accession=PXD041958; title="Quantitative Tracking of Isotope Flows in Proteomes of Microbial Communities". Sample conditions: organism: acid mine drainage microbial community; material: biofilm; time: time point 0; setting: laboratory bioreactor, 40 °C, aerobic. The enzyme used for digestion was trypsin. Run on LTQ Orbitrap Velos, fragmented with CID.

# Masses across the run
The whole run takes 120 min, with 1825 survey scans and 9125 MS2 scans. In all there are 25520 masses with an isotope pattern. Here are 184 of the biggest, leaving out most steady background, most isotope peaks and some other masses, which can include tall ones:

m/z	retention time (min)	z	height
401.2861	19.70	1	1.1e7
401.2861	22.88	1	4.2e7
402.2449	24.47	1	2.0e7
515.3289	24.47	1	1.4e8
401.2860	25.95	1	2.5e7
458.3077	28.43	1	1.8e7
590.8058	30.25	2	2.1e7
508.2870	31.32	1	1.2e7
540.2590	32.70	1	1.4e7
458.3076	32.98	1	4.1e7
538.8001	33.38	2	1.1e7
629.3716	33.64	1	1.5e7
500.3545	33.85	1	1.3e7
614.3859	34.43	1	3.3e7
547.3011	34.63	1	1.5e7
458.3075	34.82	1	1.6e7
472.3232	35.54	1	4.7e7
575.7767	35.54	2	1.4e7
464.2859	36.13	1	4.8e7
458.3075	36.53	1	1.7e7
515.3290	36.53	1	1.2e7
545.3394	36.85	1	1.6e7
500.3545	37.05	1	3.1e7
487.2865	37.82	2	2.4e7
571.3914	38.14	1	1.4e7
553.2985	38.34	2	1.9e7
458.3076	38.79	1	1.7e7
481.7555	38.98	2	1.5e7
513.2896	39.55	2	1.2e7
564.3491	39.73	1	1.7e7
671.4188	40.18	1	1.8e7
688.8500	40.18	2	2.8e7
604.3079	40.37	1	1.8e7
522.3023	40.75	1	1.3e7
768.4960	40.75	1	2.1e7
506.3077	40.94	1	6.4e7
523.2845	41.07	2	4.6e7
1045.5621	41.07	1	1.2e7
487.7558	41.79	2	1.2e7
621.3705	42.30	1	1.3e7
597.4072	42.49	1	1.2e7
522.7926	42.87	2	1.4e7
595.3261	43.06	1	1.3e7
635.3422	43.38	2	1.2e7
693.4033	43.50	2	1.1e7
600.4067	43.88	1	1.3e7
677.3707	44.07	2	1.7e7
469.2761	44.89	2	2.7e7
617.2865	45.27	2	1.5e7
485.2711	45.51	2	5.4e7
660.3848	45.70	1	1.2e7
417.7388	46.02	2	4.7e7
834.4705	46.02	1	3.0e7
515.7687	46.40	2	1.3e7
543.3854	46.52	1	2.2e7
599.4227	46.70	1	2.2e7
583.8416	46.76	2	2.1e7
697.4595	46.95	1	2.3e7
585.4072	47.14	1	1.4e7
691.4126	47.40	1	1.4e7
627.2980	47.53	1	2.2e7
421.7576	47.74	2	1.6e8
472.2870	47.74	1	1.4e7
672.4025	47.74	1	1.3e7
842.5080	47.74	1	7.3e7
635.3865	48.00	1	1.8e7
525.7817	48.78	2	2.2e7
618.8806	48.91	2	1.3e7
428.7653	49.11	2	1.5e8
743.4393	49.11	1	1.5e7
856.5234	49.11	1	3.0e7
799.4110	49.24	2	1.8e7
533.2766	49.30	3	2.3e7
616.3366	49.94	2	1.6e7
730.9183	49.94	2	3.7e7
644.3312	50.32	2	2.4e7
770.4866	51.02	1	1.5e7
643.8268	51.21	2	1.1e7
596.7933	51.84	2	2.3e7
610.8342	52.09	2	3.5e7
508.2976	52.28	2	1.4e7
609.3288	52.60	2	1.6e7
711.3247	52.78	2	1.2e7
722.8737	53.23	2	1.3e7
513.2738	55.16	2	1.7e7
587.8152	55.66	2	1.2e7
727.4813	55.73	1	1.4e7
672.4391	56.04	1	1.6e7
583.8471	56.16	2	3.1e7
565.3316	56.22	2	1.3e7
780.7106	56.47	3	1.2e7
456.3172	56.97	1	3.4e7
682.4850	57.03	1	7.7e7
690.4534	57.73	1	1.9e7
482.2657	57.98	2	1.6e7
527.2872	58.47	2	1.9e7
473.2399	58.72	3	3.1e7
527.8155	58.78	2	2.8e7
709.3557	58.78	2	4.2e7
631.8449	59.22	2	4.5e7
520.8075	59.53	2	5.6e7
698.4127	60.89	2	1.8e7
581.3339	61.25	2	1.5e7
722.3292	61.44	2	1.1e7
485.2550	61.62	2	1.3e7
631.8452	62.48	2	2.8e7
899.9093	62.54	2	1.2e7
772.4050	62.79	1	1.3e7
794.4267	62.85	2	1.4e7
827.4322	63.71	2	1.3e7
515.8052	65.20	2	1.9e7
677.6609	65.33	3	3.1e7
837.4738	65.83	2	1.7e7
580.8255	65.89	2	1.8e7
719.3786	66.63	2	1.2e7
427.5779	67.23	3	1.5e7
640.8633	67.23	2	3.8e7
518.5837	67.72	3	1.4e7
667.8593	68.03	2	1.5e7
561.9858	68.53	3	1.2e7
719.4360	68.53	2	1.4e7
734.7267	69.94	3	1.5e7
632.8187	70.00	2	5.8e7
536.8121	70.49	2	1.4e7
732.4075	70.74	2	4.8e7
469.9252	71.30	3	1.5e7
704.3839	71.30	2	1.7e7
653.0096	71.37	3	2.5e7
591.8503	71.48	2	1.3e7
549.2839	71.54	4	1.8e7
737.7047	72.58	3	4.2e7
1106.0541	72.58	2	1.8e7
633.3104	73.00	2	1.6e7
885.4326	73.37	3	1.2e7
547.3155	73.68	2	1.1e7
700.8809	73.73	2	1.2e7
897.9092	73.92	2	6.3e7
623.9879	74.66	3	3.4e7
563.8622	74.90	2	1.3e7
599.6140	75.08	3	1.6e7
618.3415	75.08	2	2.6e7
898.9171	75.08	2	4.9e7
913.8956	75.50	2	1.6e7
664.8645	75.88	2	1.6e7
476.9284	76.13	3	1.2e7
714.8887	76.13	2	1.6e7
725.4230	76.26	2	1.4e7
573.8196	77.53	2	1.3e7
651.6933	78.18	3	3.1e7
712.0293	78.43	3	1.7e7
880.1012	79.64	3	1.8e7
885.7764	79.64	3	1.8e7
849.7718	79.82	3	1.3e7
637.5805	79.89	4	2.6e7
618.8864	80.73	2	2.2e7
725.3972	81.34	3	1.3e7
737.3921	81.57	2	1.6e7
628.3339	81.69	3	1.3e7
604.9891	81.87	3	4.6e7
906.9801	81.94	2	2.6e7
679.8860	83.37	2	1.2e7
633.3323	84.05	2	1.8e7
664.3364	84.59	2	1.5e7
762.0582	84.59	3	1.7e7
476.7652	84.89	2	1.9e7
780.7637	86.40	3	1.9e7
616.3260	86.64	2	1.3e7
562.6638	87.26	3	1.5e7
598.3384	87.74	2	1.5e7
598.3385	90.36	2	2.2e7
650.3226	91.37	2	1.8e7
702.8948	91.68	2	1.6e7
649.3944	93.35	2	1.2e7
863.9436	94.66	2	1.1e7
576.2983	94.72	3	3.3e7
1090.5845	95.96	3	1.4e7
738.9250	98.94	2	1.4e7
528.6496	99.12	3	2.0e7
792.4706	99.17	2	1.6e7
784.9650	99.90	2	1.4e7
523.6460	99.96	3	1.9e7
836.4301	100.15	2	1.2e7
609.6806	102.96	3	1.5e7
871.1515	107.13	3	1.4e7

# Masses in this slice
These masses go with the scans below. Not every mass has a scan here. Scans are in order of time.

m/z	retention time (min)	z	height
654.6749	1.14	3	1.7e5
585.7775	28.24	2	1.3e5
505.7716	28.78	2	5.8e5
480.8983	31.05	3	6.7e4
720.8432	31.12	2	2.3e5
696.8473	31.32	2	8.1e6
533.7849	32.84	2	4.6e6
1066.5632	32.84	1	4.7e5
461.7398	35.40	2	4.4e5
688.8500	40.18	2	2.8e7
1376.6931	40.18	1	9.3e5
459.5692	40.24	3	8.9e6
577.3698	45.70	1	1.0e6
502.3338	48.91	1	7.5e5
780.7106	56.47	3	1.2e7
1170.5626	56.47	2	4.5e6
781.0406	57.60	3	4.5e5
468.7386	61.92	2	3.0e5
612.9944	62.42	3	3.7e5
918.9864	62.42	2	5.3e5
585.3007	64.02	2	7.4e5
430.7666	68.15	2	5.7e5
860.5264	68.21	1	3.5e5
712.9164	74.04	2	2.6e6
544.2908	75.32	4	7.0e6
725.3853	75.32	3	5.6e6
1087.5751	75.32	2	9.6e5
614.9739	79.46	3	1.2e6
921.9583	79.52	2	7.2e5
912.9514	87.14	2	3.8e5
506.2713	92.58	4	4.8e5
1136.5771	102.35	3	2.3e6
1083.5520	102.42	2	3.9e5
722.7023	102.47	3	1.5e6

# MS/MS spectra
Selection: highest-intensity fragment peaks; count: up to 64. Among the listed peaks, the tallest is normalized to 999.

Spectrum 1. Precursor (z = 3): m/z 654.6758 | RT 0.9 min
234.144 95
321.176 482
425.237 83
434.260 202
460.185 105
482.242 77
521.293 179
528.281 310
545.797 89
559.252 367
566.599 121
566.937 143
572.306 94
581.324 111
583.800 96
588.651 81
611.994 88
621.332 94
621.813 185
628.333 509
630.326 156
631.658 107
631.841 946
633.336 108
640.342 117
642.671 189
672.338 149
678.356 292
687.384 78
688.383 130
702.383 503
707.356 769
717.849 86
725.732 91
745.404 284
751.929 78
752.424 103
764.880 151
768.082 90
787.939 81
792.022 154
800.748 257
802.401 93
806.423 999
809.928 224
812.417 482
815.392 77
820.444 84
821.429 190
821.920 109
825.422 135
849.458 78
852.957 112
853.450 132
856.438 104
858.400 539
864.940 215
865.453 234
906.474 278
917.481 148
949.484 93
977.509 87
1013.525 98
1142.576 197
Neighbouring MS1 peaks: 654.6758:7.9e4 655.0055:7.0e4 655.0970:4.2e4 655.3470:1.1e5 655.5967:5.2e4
Peak identities:
y_2: 234.14
y_3: 321.18
y_4: 434.26
b_5: 460.19
y_5: 521.29
b_6: 559.25
y_11^2: 581.32
b_7: 672.34
y_13^2: 702.38
y_7: 707.36
y_14^2: 751.93
y_14^2 13C: 752.42
y_8: 820.44
y_16^2: 852.96
y_17^2: 917.48
y_9: 949.48
b_10: 1013.53
b_11: 1142.58
ID: GAEMAVLELVELGESLSSK (confidence 99%)

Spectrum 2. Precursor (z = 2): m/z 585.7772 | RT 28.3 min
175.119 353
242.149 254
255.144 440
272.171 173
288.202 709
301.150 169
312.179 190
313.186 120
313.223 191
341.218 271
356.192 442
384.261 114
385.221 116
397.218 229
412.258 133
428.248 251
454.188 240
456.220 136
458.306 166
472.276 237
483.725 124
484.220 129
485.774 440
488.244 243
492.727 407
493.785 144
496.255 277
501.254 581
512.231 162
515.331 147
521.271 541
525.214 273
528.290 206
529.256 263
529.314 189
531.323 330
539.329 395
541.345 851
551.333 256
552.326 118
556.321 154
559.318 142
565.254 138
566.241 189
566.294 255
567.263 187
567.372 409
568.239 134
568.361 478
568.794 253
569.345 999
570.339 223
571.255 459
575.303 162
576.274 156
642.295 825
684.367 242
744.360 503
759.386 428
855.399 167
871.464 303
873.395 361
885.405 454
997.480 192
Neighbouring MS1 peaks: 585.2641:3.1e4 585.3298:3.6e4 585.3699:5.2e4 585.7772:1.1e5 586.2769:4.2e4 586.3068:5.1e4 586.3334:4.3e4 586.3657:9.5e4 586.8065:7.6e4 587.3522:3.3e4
Peak identities:
y_1: 175.12
y_2: 312.18
y_9-H2O^2: 483.73
y_9-NH3^2: 484.22
y_9^2: 492.73
b_5-NH3: 512.23
b_5: 529.26
y_5: 571.26
y_6: 642.30
b_8: 744.36
y_8: 855.40
ID: SVENVAGSDHR (confidence 99%)

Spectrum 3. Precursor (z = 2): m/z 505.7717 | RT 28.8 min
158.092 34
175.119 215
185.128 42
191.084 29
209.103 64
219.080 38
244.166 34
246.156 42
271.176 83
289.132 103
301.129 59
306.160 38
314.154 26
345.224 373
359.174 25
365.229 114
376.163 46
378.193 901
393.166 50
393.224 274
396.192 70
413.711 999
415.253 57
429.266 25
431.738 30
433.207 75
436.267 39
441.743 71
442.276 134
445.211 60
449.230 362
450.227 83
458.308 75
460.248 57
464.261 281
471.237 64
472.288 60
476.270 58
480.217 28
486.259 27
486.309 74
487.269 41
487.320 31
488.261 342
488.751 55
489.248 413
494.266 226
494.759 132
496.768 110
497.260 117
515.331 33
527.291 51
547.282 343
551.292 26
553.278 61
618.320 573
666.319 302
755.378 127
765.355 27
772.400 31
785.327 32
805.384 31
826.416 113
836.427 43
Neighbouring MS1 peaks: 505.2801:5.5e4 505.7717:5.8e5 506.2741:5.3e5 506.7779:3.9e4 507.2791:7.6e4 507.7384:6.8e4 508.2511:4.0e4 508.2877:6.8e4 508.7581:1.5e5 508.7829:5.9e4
Peak identities:
y_1-NH3: 158.09
y_1: 175.12
b_2: 185.13
int AH: 209.10
y_2: 246.16
y_3: 345.22
a_4: 365.23
y_7^2: 378.19
b_4: 393.22
y_8^2: 413.71
a_5: 436.27
y_9^2: 449.23
y_4: 460.25
b_5: 464.26
p-H2O^2: 496.77
p-NH3^2: 497.26
y_5: 547.28
b_6: 551.29
y_6: 618.32
b_7: 666.32
y_7: 755.38
y_8: 826.42
b_9: 836.43
ID: IAAHASDVAR (confidence 99%)

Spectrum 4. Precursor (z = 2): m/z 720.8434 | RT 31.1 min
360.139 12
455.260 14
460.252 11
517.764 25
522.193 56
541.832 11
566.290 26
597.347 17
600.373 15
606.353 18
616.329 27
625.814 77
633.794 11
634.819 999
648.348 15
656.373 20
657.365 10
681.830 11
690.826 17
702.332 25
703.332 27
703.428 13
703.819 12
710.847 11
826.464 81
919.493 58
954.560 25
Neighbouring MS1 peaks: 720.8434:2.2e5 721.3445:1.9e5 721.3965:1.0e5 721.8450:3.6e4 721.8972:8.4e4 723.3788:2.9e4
Peak identities:
y_8^2: 460.25
y_9^2: 517.76
b_5: 522.19
y_10^2: 566.29
y_11-H2O^2: 625.81
b_12^2: 633.79
y_11^2: 634.82
y_8: 919.49
ID: GDHPDSEASTLRR (confidence 98%)

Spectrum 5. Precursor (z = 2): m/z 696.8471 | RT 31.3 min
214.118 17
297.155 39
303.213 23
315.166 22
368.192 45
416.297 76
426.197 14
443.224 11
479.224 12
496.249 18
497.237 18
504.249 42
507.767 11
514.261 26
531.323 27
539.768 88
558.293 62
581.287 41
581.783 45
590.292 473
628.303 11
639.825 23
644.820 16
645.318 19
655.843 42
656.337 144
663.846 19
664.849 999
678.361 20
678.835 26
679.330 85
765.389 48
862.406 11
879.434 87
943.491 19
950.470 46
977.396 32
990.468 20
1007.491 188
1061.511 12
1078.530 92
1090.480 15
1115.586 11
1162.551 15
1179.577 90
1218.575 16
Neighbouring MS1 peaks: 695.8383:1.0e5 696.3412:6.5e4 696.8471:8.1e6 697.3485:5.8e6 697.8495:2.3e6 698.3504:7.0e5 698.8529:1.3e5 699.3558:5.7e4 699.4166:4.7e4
Peak identities:
b_2: 214.12
b_3-H2O: 297.16
y_2: 303.21
b_3: 315.17
b_4-H2O: 368.19
y_3: 416.30
b_5-NH3: 426.20
b_5: 443.22
b_6-H2O: 496.25
b_6-NH3: 497.24
y_9^2: 504.25
y_10-CH4SO^2: 507.77
b_6: 514.26
y_4: 531.32
y_10^2: 539.77
y_11-CH4SO^2: 558.29
y_11-H2O^2: 581.29
y_11-NH3^2: 581.78
y_11^2: 590.29
b_7: 628.30
y_12^2: 639.83
p-CH4SO^2: 664.85
y_5: 678.36
y_6: 765.39
y_7-NH3: 862.41
y_7: 879.43
y_9-CH4SO: 943.49
y_8: 950.47
b_10: 977.40
y_9-NH3: 990.47
y_9: 1007.49
y_10-NH3: 1061.51
y_10: 1078.53
b_11: 1090.48
y_11-NH3: 1162.55
y_11: 1179.58
b_12: 1218.58
ID: NVTAGANSM[Oxidation]DIKR (confidence 99%)

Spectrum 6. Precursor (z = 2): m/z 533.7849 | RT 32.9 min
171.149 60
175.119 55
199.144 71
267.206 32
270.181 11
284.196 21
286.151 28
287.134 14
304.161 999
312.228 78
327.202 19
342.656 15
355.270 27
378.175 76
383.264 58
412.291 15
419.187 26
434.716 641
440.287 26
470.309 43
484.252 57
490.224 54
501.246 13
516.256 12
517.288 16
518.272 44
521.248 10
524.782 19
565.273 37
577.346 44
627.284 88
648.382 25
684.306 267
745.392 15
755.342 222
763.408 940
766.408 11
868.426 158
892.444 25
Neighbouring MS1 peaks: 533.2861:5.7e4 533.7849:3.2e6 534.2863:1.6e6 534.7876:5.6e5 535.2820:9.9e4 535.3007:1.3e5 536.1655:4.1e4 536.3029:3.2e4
Peak identities:
a_2: 171.15
y_1: 175.12
b_2: 199.14
int VIA: 284.20
y_2-H2O: 286.15
y_2-NH3: 287.13
y_2: 304.16
b_3: 312.23
y_6^2: 342.66
a_4: 355.27
y_7^2: 378.18
b_4: 383.26
a_5: 412.29
y_3: 419.19
y_8^2: 434.72
b_5: 440.29
y_9^2: 484.25
y_4: 490.22
p-H2O^2: 524.78
b_6: 577.35
y_5: 627.28
b_7: 648.38
y_6: 684.31
b_8-H2O: 745.39
y_7: 755.34
b_8: 763.41
y_8: 868.43
b_9: 892.44
ID: VVIAGHADER (confidence 99%)

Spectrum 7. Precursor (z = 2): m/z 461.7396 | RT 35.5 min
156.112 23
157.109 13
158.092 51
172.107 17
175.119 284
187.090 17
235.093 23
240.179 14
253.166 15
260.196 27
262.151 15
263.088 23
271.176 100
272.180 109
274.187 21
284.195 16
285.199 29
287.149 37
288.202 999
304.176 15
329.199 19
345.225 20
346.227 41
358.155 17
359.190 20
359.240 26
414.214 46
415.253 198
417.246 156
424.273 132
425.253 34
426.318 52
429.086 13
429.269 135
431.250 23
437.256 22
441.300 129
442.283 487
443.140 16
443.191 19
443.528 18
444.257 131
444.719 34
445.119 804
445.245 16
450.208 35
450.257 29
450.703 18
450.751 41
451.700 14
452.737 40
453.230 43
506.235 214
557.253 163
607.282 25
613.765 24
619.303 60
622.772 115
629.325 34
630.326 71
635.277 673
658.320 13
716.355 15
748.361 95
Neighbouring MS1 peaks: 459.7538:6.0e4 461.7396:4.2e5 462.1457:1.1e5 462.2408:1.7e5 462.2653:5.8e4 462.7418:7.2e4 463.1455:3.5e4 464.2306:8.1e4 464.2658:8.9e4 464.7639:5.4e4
Peak identities:
y_1-H2O: 157.11
y_1-NH3: 158.09
y_1: 175.12
y_2-NH3: 271.18
b_2-NH3: 287.15
y_2: 288.20
b_2: 304.18
y_3: 417.25
p-H2O^2: 452.74
p-NH3^2: 453.23
b_4: 506.24
a_5: 607.28
y_5: 619.30
b_5: 635.28
b_6: 748.36
ID: FRSDEIR (confidence 30%)

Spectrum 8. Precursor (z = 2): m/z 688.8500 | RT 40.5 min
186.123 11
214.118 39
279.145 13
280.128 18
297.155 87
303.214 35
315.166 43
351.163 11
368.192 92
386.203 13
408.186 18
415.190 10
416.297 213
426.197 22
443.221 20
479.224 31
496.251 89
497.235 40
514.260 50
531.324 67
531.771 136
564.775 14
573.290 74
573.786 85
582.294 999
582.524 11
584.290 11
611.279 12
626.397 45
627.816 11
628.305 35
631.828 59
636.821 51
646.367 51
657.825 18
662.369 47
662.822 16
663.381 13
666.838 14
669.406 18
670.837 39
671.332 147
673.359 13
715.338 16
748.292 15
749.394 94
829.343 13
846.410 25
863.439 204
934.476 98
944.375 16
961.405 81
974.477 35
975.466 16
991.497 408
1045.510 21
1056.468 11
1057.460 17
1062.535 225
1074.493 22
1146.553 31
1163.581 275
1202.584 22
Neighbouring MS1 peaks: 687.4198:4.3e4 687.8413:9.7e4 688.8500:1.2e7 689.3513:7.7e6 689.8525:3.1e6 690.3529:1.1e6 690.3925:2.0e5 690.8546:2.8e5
Compared with scan 5, the neutral mass is about 15.99 Da lighter. Shared peaks include scan 5's b_2, b_3, b_5, b_6, b_7, y_2, y_3 and y_4. Shifted by that mass: scan 5's b_10 to 961.41, b_11 to 1074.49, b_12 to 1202.58, y_5 to 662.37, y_6 to 749.39.
Peak identities:
a_2: 186.12
b_2: 214.12
b_3-H2O: 297.16
y_2: 303.21
b_3: 315.17
b_4-H2O: 368.19
b_4: 386.20
y_3: 416.30
b_5-NH3: 426.20
b_5: 443.22
y_9^2: 496.25
b_6-NH3: 497.24
b_6: 514.26
y_4: 531.32
y_10^2: 531.77
y_11-H2O^2: 573.29
y_11-NH3^2: 573.79
y_11^2: 582.29
b_7-NH3: 611.28
b_7: 628.31
y_12^2: 631.83
y_5: 662.37
b_8: 715.34
y_6: 749.39
b_9-NH3: 829.34
y_7-NH3: 846.41
y_7: 863.44
y_8: 934.48
b_10-NH3: 944.38
b_10: 961.41
y_9-NH3: 974.48
y_9: 991.50
y_10-NH3: 1045.51
b_11-H2O: 1056.47
b_11-NH3: 1057.46
y_10: 1062.54
b_11: 1074.49
y_11-NH3: 1146.55
y_11: 1163.58
b_12: 1202.58
ID: NVTAGANSMDIKR (confidence 99%)

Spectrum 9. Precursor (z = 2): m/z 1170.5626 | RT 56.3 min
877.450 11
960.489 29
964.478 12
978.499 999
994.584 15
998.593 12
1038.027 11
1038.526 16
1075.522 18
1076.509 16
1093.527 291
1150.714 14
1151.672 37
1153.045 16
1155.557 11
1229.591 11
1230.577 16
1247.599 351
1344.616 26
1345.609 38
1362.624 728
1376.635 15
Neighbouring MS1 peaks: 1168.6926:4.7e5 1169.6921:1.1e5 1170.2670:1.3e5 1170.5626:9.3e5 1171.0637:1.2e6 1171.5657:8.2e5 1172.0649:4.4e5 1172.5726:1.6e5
Peak identities:
b_8: 877.45
y_9-H2O: 960.49
b_9: 964.48
y_9: 978.50
y_10-H2O: 1075.52
y_10: 1093.53
b_12-H2O: 1229.59
b_12-NH3: 1230.58
b_12: 1247.60
b_13-H2O: 1344.62
b_13-NH3: 1345.61
b_13: 1362.62
y_13: 1376.64
ID: LSSGYRVNSPADDPAGYSISQR (confidence 60%)

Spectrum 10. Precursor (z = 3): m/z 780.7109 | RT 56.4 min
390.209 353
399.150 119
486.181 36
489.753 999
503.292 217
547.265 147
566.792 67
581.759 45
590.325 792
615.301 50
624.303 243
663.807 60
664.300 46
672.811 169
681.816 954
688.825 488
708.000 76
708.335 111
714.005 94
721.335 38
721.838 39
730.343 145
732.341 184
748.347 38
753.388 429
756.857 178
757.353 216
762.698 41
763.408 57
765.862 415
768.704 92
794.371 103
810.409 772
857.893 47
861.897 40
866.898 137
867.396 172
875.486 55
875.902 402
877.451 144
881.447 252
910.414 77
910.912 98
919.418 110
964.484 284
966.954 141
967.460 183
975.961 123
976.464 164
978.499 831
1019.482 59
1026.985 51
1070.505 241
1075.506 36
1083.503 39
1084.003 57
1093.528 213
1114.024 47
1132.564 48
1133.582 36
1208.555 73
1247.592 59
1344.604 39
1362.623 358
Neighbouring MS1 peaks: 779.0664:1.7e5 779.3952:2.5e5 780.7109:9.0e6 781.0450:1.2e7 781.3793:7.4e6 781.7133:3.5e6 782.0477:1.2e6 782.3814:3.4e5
Peak identities:
y_3: 390.21
int PADD: 399.15
y_9^2: 489.75
y_4: 503.29
y_10^2: 547.27
b_11^2: 566.79
y_5: 590.33
b_12-H2O^2: 615.30
b_12^2: 624.30
b_13-H2O^2: 672.81
b_13^2: 681.82
y_13^2: 688.83
y_20^3: 714.01
b_14-H2O^2: 721.34
b_14-H2O^2 13C: 721.84
b_14^2: 730.34
y_14^2: 732.34
y_6: 753.39
b_15-H2O^2: 756.86
b_15-NH3^2: 757.35
b_7: 763.41
b_15^2: 765.86
b_16^2: 794.37
y_7: 810.41
b_17-H2O^2: 866.90
b_17-NH3^2: 867.40
b_17^2: 875.90
b_8: 877.45
y_8: 881.45
b_18-H2O^2: 910.41
b_18-NH3^2: 910.91
b_18^2: 919.42
b_9: 964.48
b_19-H2O^2: 966.95
b_19-H2O^2 13C: 967.46
b_19^2: 975.96
b_19^2 13C: 976.46
y_9: 978.50
b_20^2: 1019.48
y_19^2: 1026.99
y_20^2: 1070.51
y_10-H2O: 1075.51
b_21^2: 1083.50
b_21^2 13C: 1084.00
y_10: 1093.53
y_21^2: 1114.02
b_11: 1132.56
y_11: 1208.56
b_12: 1247.59
b_13-H2O: 1344.60
b_13: 1362.62
ID: LSSGYRVNSPADDPAGYSISQR (confidence 99%)

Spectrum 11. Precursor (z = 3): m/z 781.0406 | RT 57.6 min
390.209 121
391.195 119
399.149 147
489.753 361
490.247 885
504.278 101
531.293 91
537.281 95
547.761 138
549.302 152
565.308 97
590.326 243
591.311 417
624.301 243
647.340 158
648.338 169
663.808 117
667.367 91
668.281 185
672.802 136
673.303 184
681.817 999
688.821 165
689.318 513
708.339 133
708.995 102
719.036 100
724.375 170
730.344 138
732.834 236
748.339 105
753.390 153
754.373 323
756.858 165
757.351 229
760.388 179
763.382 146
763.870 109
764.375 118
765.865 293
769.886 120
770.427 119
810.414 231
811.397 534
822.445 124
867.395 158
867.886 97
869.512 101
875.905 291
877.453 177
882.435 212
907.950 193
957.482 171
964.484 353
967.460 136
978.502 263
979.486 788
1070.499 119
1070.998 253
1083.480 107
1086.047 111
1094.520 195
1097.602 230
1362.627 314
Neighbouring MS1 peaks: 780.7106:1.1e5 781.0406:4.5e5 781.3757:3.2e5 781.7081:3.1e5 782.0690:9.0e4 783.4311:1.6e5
Against scan 10, the neutral mass is about 0.99 Da heavier. Shared peaks include that scan's b_8, b_9, b_12^2, b_13, b_13^2, b_14^2, b_15^2 and b_17^2. Moved by the same mass: scan 10's y_3 to 391.20, y_4 to 504.28, y_5 to 591.31, y_6 to 754.37, y_7 to 811.40.
Peak identities:
y_3: 391.20
int PADD: 399.15
y_9^2: 490.25
y_4: 504.28
y_10^2: 547.76
y_5: 591.31
b_12^2: 624.30
b_13-NH3^2: 673.30
b_13^2: 681.82
y_13^2: 689.32
b_14^2: 730.34
y_14^2: 732.83
y_6: 754.37
b_15-H2O^2: 756.86
b_15-NH3^2: 757.35
b_15^2: 765.87
y_7: 811.40
b_17-NH3^2: 867.40
b_17^2: 875.91
b_8: 877.45
y_8: 882.44
b_9: 964.48
b_19-NH3^2: 967.46
y_9: 979.49
y_20^2: 1071.00
y_10: 1094.52
b_13: 1362.63
ID: LSSGYRVNSPADDPAGYSISQ[Deamidated]R (confidence 95%)

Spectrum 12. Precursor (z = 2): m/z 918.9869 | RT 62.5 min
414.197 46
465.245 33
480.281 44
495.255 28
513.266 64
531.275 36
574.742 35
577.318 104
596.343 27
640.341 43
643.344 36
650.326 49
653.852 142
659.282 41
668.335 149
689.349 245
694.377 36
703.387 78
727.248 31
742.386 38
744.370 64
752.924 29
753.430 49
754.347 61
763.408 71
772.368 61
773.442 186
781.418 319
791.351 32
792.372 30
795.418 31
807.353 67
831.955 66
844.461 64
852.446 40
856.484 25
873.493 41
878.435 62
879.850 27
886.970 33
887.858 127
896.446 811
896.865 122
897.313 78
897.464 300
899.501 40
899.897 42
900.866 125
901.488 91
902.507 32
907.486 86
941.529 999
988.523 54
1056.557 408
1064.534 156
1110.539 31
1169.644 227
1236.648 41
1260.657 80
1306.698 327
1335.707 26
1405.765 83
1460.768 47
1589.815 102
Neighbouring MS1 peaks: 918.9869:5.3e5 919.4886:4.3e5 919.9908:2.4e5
Peak identities:
b_5-H2O: 414.20
int VHLN[Deamidated]: 465.25
b_6-H2O: 513.27
b_6: 531.28
y_5: 577.32
a_7: 640.34
b_7-H2O: 650.33
y_12^2: 653.85
b_7: 668.34
y_13-H2O^2: 694.38
y_13^2: 703.39
y_14^2: 752.92
a_8: 753.43
b_8-H2O: 763.41
y_7: 773.44
b_8: 781.42
b_16^2: 795.42
y_16^2: 831.96
b_9-H2O: 878.44
b_9: 896.45
y_9: 941.53
y_10: 1056.56
b_11: 1064.53
y_11: 1169.64
b_13: 1260.66
y_12: 1306.70
y_13: 1405.77
b_15: 1460.77
b_16: 1589.82
ID: SSGTVVHLN[Deamidated]PAPVSLETK (confidence 99%)

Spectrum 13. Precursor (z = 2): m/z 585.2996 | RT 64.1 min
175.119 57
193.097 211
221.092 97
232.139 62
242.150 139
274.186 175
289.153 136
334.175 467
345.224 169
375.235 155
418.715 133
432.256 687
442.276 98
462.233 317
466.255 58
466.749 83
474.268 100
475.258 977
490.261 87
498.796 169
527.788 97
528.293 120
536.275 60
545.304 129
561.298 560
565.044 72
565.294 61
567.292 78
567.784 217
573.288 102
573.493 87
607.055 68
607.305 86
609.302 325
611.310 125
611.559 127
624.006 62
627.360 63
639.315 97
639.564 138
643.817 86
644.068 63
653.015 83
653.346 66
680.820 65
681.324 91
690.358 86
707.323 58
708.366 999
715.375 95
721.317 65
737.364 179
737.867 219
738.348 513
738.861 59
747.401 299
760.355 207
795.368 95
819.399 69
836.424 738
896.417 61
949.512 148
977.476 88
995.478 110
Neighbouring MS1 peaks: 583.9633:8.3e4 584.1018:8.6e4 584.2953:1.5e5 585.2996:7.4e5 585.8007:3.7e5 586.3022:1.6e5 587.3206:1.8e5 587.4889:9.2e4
Peak identities:
y_1: 175.12
a_2: 193.10
b_2: 221.09
int LQ: 242.15
y_2: 274.19
b_3: 334.18
y_3: 375.24
y_7^2: 418.72
y_4: 432.26
b_4: 462.23
y_8-H2O^2: 466.26
y_8-NH3^2: 466.75
y_8^2: 475.26
y_5: 561.30
b_5: 609.30
y_6-H2O: 690.36
y_6: 708.37
b_6-NH3: 721.32
b_6: 738.35
b_7: 795.37
y_7-NH3: 819.40
y_7: 836.42
b_8: 896.42
y_8: 949.51
b_9-H2O: 977.48
b_9: 995.48
ID: GYLQFEGTVR (confidence 99%)

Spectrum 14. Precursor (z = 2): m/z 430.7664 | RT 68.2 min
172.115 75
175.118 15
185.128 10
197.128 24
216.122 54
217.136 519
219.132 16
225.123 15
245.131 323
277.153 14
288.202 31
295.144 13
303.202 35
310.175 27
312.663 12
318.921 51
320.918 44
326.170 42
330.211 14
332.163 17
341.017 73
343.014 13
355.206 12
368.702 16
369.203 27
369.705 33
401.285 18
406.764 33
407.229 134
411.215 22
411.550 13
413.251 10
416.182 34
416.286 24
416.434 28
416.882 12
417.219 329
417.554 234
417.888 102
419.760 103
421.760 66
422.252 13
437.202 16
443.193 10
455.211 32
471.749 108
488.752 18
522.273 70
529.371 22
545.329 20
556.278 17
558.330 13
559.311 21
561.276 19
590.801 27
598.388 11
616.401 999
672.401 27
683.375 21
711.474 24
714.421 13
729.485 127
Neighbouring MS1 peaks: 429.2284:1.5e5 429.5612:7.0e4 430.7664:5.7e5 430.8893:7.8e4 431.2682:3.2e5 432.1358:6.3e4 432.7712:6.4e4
Peak identities:
a_2: 217.14
b_2: 245.13
y_3: 303.20
b_3: 332.16
y_4: 416.29
p-H2O^2: 421.76
p-NH3^2: 422.25
y_5: 529.37
b_5: 558.33
y_6-H2O: 598.39
y_6: 616.40
y_7-H2O: 711.47
b_7: 714.42
y_7: 729.49
ID: MISLIGVK (confidence 99%)

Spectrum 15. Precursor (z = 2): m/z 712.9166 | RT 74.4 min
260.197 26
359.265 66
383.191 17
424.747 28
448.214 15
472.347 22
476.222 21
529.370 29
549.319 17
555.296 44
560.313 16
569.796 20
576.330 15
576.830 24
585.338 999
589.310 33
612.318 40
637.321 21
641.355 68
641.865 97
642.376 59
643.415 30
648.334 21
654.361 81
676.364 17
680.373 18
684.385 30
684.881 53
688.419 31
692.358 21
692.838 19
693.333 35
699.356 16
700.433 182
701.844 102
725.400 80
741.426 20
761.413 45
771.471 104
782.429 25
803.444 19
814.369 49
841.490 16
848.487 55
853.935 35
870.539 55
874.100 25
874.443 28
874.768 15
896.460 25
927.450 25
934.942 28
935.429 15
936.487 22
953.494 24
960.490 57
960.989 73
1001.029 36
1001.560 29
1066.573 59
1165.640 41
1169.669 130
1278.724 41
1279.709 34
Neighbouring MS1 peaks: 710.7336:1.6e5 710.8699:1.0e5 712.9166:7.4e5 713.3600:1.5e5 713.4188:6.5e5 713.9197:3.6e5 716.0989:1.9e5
Peak identities:
y_2: 260.20
y_3: 359.27
y_4: 472.35
y_5: 529.37
b_6: 555.30
y_12-NH3^2: 576.83
y_12^2: 585.34
y_6: 643.42
b_7: 654.36
y_7: 700.43
b_8: 725.40
y_8: 771.47
b_9: 782.43
y_9: 870.54
b_10: 896.46
b_11: 953.49
b_12: 1066.57
b_13: 1165.64
y_12: 1169.67
b_14: 1278.72
ID: AAIPAMVAGNGIVLK (confidence 99%)

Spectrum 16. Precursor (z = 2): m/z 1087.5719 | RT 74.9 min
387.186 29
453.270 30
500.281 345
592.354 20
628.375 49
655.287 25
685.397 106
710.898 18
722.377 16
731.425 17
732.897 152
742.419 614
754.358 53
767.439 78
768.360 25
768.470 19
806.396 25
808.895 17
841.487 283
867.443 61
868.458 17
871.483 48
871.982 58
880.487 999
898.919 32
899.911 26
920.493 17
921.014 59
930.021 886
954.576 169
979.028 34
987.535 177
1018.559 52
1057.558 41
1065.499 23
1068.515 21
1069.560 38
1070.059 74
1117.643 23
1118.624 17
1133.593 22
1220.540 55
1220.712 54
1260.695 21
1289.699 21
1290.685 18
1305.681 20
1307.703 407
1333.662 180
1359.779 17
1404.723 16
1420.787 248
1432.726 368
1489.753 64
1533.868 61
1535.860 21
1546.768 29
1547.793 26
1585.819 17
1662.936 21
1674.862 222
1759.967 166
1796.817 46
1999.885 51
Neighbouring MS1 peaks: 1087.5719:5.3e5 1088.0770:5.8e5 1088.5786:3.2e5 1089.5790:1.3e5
Peak identities:
int PEII: 453.27
y_4: 500.28
y_5: 628.38
y_6: 685.40
y_13^2: 710.90
y_7: 742.42
b_7: 754.36
y_14^2: 767.44
y_8: 841.49
b_8: 867.44
y_16-H2O^2: 871.48
y_16-H2O^2 13C: 871.98
y_16^2: 880.49
y_17-H2O^2: 921.01
y_17^2: 930.02
y_9: 954.58
y_18-NH3^2: 979.03
y_18^2: 987.54
b_10-H2O: 1065.50
y_12-H2O: 1289.70
y_12-NH3: 1290.69
y_12: 1307.70
b_12: 1333.66
y_13: 1420.79
b_13: 1432.73
b_14: 1489.75
y_14: 1533.87
b_15: 1546.77
b_16: 1674.86
y_16: 1759.97
ID: AEDVPEIISEHLVGGKPVER (confidence 99%)

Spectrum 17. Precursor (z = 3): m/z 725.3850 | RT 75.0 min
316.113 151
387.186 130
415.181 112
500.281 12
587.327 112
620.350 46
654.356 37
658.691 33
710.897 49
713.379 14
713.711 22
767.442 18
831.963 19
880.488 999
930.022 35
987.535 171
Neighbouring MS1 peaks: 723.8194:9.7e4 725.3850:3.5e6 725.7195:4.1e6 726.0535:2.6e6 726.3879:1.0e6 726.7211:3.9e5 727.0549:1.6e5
The same neutral mass as scan 16, at another charge and at about the same time. Shared peaks include that scan's y_4, y_13^2, y_14^2, y_16^2, y_17^2 and y_18^2.
Peak identities:
b_3: 316.11
a_4: 387.19
b_4: 415.18
y_4: 500.28
y_17^3: 620.35
y_12^2: 654.36
y_18^3: 658.69
y_13^2: 710.90
y_14^2: 767.44
y_15^2: 831.96
y_16^2: 880.49
y_17^2: 930.02
y_18^2: 987.54
ID: AEDVPEIISEHLVGGKPVER (confidence 90%)

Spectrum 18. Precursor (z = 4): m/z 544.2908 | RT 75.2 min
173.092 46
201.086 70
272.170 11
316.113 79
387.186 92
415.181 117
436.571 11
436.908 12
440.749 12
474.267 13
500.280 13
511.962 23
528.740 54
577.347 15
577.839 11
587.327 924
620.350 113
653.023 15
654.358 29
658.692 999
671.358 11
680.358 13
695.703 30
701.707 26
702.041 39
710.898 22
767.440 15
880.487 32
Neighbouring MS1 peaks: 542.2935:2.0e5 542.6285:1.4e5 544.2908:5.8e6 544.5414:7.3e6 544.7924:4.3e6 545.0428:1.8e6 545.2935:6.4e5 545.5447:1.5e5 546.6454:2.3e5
The same neutral mass as scan 17, at another charge and at about the same time. Recurring here: that scan's b_4, y_4, y_12^2, y_13^2, y_14^2, y_16^2, y_17^3 and y_18^3.
Peak identities:
a_2: 173.09
b_2: 201.09
b_3: 316.11
a_4: 387.19
b_4: 415.18
y_12^3: 436.57
y_12^3 13C: 436.91
y_13^3: 474.27
y_4: 500.28
y_14^3: 511.96
y_16^3: 587.33
y_17^3: 620.35
y_12^2: 654.36
y_18^3: 658.69
y_19^3: 701.71
y_19^3 13C: 702.04
y_13^2: 710.90
y_14^2: 767.44
y_16^2: 880.49
ID: AEDVPEIISEHLVGGKPVER (confidence 90%)

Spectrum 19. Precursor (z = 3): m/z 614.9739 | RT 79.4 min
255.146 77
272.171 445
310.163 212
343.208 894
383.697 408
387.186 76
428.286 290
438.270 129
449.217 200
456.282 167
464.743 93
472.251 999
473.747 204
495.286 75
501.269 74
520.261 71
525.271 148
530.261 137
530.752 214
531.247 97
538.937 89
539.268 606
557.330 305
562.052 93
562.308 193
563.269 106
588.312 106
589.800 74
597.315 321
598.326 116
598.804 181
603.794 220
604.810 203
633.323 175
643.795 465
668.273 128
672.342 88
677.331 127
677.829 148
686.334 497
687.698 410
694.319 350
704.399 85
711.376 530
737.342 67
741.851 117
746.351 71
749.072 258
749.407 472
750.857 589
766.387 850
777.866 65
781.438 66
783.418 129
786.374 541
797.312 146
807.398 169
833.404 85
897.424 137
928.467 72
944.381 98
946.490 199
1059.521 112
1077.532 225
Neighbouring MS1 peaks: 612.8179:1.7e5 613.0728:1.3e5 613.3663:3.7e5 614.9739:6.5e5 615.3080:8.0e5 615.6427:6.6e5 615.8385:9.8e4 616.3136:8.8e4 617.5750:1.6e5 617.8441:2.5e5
Peak identities:
y_2-NH3: 255.15
y_2: 272.17
y_5^2: 310.16
y_3: 343.21
y_6^2: 383.70
a_4: 428.29
b_4-H2O: 438.27
y_7^2: 449.22
b_4: 456.28
b_8-H2O^2: 464.74
y_4: 472.25
b_8^2: 473.75
b_9-H2O^2: 530.26
y_8^2: 530.75
b_9^2: 539.27
b_5: 557.33
b_10-H2O^2: 603.79
y_10^2: 643.80
int PEYMF: 668.27
b_11-H2O^2: 677.33
b_11-NH3^2: 677.83
b_11^2: 686.33
y_11^2: 694.32
b_12-H2O^2: 741.85
b_12^2: 750.86
y_6: 766.39
b_13-NH3^2: 777.87
b_7: 783.42
b_13^2: 786.37
y_7: 897.42
b_8-H2O: 928.47
b_8: 946.49
b_9-H2O: 1059.52
b_9: 1077.53
ID: Q[Deamidated]KVVTPEYMFFEAPR (confidence 98%)

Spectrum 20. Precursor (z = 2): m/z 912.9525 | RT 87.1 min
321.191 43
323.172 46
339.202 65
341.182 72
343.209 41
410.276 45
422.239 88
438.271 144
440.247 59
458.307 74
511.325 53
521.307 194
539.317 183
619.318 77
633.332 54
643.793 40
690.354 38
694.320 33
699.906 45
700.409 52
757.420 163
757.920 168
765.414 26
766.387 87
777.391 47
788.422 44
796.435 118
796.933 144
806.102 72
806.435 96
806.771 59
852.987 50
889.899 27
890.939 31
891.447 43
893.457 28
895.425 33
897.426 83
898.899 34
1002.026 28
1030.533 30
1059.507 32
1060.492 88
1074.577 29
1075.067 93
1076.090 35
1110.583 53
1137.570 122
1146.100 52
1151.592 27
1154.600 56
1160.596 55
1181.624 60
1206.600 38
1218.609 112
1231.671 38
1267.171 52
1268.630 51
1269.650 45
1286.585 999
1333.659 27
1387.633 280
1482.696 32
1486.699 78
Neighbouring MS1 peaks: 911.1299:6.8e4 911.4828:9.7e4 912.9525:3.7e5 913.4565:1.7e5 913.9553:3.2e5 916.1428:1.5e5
Relative to scan 19, this peptide measures about 18.01 Da lighter. Shared peaks include that scan's y_3, y_6, y_7, y_10^2 and y_11^2. Moved by the same mass: that scan's b_4 to 438.27, b_5 to 539.32, b_7 to 765.41, b_9 to 1059.51.
Peak identities:
b_3-H2O: 321.19
b_3: 339.20
y_3: 343.21
a_4: 410.28
b_4: 438.27
a_5: 511.33
b_5-H2O: 521.31
b_5: 539.32
y_5: 619.32
y_10^2: 643.79
y_11^2: 694.32
b_7: 765.41
y_6: 766.39
y_7: 897.43
b_9: 1059.51
y_8: 1060.49
y_10: 1286.59
y_11: 1387.63
b_12: 1482.70
y_12: 1486.70
ID: [Gln->pyro-Glu]-QKVVTPEYMFFEAPR (confidence 99%)

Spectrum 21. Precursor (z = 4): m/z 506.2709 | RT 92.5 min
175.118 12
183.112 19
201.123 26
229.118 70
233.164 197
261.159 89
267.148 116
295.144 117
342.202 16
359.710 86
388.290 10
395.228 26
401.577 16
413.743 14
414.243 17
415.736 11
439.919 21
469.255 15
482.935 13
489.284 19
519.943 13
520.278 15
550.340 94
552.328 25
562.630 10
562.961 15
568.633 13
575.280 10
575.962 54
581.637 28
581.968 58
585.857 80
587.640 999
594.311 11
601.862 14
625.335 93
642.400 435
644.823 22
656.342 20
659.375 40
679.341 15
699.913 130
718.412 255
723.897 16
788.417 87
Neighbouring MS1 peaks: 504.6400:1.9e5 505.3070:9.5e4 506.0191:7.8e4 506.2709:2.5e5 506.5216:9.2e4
Peak identities:
a_2: 233.16
b_2: 261.16
y_3: 388.29
y_10^3: 401.58
y_11^3: 439.92
y_16^4: 469.26
y_12^3: 482.94
y_9^2: 552.33
y_14^3: 568.63
b_5: 575.28
y_15^3: 587.64
y_10^2: 601.86
y_16^3: 625.34
b_11^2: 644.82
y_11^2: 659.38
y_12^2: 723.90
y_13^2: 788.42
ID: FLGQEEDVLKEMVDKIK with an M+1 precursor (confidence 99%)

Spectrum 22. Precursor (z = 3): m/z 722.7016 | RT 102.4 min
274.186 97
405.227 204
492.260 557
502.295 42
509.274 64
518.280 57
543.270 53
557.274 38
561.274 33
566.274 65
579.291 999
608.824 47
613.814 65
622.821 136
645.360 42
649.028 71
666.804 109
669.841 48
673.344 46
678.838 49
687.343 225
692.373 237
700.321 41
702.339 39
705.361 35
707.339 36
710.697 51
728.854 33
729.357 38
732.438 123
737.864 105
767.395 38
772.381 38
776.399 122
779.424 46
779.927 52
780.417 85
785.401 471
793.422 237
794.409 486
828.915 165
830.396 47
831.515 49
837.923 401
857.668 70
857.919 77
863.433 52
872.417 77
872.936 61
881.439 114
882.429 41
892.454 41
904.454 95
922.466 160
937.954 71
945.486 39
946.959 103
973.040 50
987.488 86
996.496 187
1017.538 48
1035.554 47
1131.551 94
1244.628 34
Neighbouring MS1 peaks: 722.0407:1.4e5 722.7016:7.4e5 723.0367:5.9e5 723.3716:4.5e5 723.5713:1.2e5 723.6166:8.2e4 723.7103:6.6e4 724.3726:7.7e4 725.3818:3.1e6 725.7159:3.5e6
Peak identities:
y_2: 274.19
y_3: 405.23
y_4: 492.26
y_9-H2O^2: 509.27
y_9^2: 518.28
b_11-H2O^2: 557.27
b_11^2: 566.27
y_5: 579.29
b_12-H2O^2: 613.81
b_12^2: 622.82
b_7: 645.36
b_13^2: 687.34
y_6: 692.37
b_14-H2O^2: 728.85
b_14-NH3^2: 729.36
b_14^2: 737.86
y_7-NH3: 776.40
b_15-H2O^2: 785.40
y_7: 793.42
b_15^2: 794.41
b_16-H2O^2: 828.92
b_16^2: 837.92
b_17^2: 881.44
y_8-H2O: 904.45
y_8: 922.47
b_18-H2O^2: 937.95
b_18^2: 946.96
b_19-H2O^2: 987.49
b_19^2: 996.50
y_9-H2O: 1017.54
y_9: 1035.55
b_11: 1131.55
b_12: 1244.63
ID: GKGSTLTDEEIIETISSMVR (confidence 99%)

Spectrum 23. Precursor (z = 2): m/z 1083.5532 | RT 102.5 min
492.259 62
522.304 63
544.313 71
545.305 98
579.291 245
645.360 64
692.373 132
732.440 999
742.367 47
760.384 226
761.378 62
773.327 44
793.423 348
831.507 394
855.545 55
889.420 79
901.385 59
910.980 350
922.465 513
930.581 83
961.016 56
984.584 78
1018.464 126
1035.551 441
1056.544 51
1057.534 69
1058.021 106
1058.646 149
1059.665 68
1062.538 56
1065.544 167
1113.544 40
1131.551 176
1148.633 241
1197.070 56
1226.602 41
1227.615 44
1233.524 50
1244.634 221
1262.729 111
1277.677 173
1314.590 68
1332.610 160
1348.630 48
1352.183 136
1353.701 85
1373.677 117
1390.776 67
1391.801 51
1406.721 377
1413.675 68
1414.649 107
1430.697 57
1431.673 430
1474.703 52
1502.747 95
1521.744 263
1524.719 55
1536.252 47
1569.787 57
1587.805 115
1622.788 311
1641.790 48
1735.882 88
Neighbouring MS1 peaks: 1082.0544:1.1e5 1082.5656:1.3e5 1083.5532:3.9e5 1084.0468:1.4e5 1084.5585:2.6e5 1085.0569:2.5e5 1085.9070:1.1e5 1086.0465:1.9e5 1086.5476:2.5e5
Same neutral mass as scan 22, at another charge and at about the same time. The peaks in common include that scan's b_11, b_12, y_4, y_5, y_6, y_7, y_8 and y_9.
Peak identities:
y_4: 492.26
b_6: 544.31
y_5: 579.29
b_7: 645.36
y_6: 692.37
b_8-H2O: 742.37
b_8: 760.38
y_13^2: 761.38
y_7: 793.42
b_9: 889.42
y_8: 922.47
b_10: 1018.46
y_9: 1035.55
b_11-H2O: 1113.54
b_11: 1131.55
y_10: 1148.63
b_12-NH3: 1227.62
b_12: 1244.63
y_11: 1277.68
b_13: 1373.68
y_12: 1406.72
y_13: 1521.74
b_15-H2O: 1569.79
b_15: 1587.81
y_14: 1622.79
y_15: 1735.88
ID: GKGSTLTDEEIIETISSMVR (confidence 99%)

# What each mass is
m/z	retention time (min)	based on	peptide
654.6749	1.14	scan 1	GAEMAVLELVELGESLSSK
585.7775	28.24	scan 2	SVENVAGSDHR
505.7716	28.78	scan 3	IAAHASDVAR
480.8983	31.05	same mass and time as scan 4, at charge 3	GDHPDSEASTLRR
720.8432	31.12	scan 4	GDHPDSEASTLRR
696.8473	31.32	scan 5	NVTAGANSM[Oxidation]DIKR
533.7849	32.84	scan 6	VVIAGHADER
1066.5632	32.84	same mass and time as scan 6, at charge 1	VVIAGHADER
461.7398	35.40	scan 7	FRSDEIR (only a guess)
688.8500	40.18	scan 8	NVTAGANSMDIKR
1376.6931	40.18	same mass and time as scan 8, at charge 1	NVTAGANSMDIKR
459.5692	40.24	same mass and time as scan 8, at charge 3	NVTAGANSMDIKR
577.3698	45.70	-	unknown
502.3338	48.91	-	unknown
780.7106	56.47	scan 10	LSSGYRVNSPADDPAGYSISQR
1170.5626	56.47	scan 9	LSSGYRVNSPADDPAGYSISQR (uncertain)
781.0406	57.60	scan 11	LSSGYRVNSPADDPAGYSISQ[Deamidated]R
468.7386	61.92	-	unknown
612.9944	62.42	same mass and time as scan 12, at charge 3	SSGTVVHLN[Deamidated]PAPVSLETK
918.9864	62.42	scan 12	SSGTVVHLN[Deamidated]PAPVSLETK
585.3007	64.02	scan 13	GYLQFEGTVR
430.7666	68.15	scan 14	MISLIGVK
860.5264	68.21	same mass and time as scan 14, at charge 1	MISLIGVK
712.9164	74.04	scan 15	AAIPAMVAGNGIVLK
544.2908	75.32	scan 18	AEDVPEIISEHLVGGKPVER
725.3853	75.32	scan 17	AEDVPEIISEHLVGGKPVER
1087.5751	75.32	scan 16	AEDVPEIISEHLVGGKPVER
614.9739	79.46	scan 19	Q[Deamidated]KVVTPEYMFFEAPR
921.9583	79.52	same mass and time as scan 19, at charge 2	Q[Deamidated]KVVTPEYMFFEAPR
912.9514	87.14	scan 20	[Gln->pyro-Glu]-QKVVTPEYMFFEAPR
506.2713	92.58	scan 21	FLGQEEDVLKEMVDKIK with an M+1 precursor
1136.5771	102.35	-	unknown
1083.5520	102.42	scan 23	GKGSTLTDEEIIETISSMVR
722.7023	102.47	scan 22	GKGSTLTDEEIIETISSMVR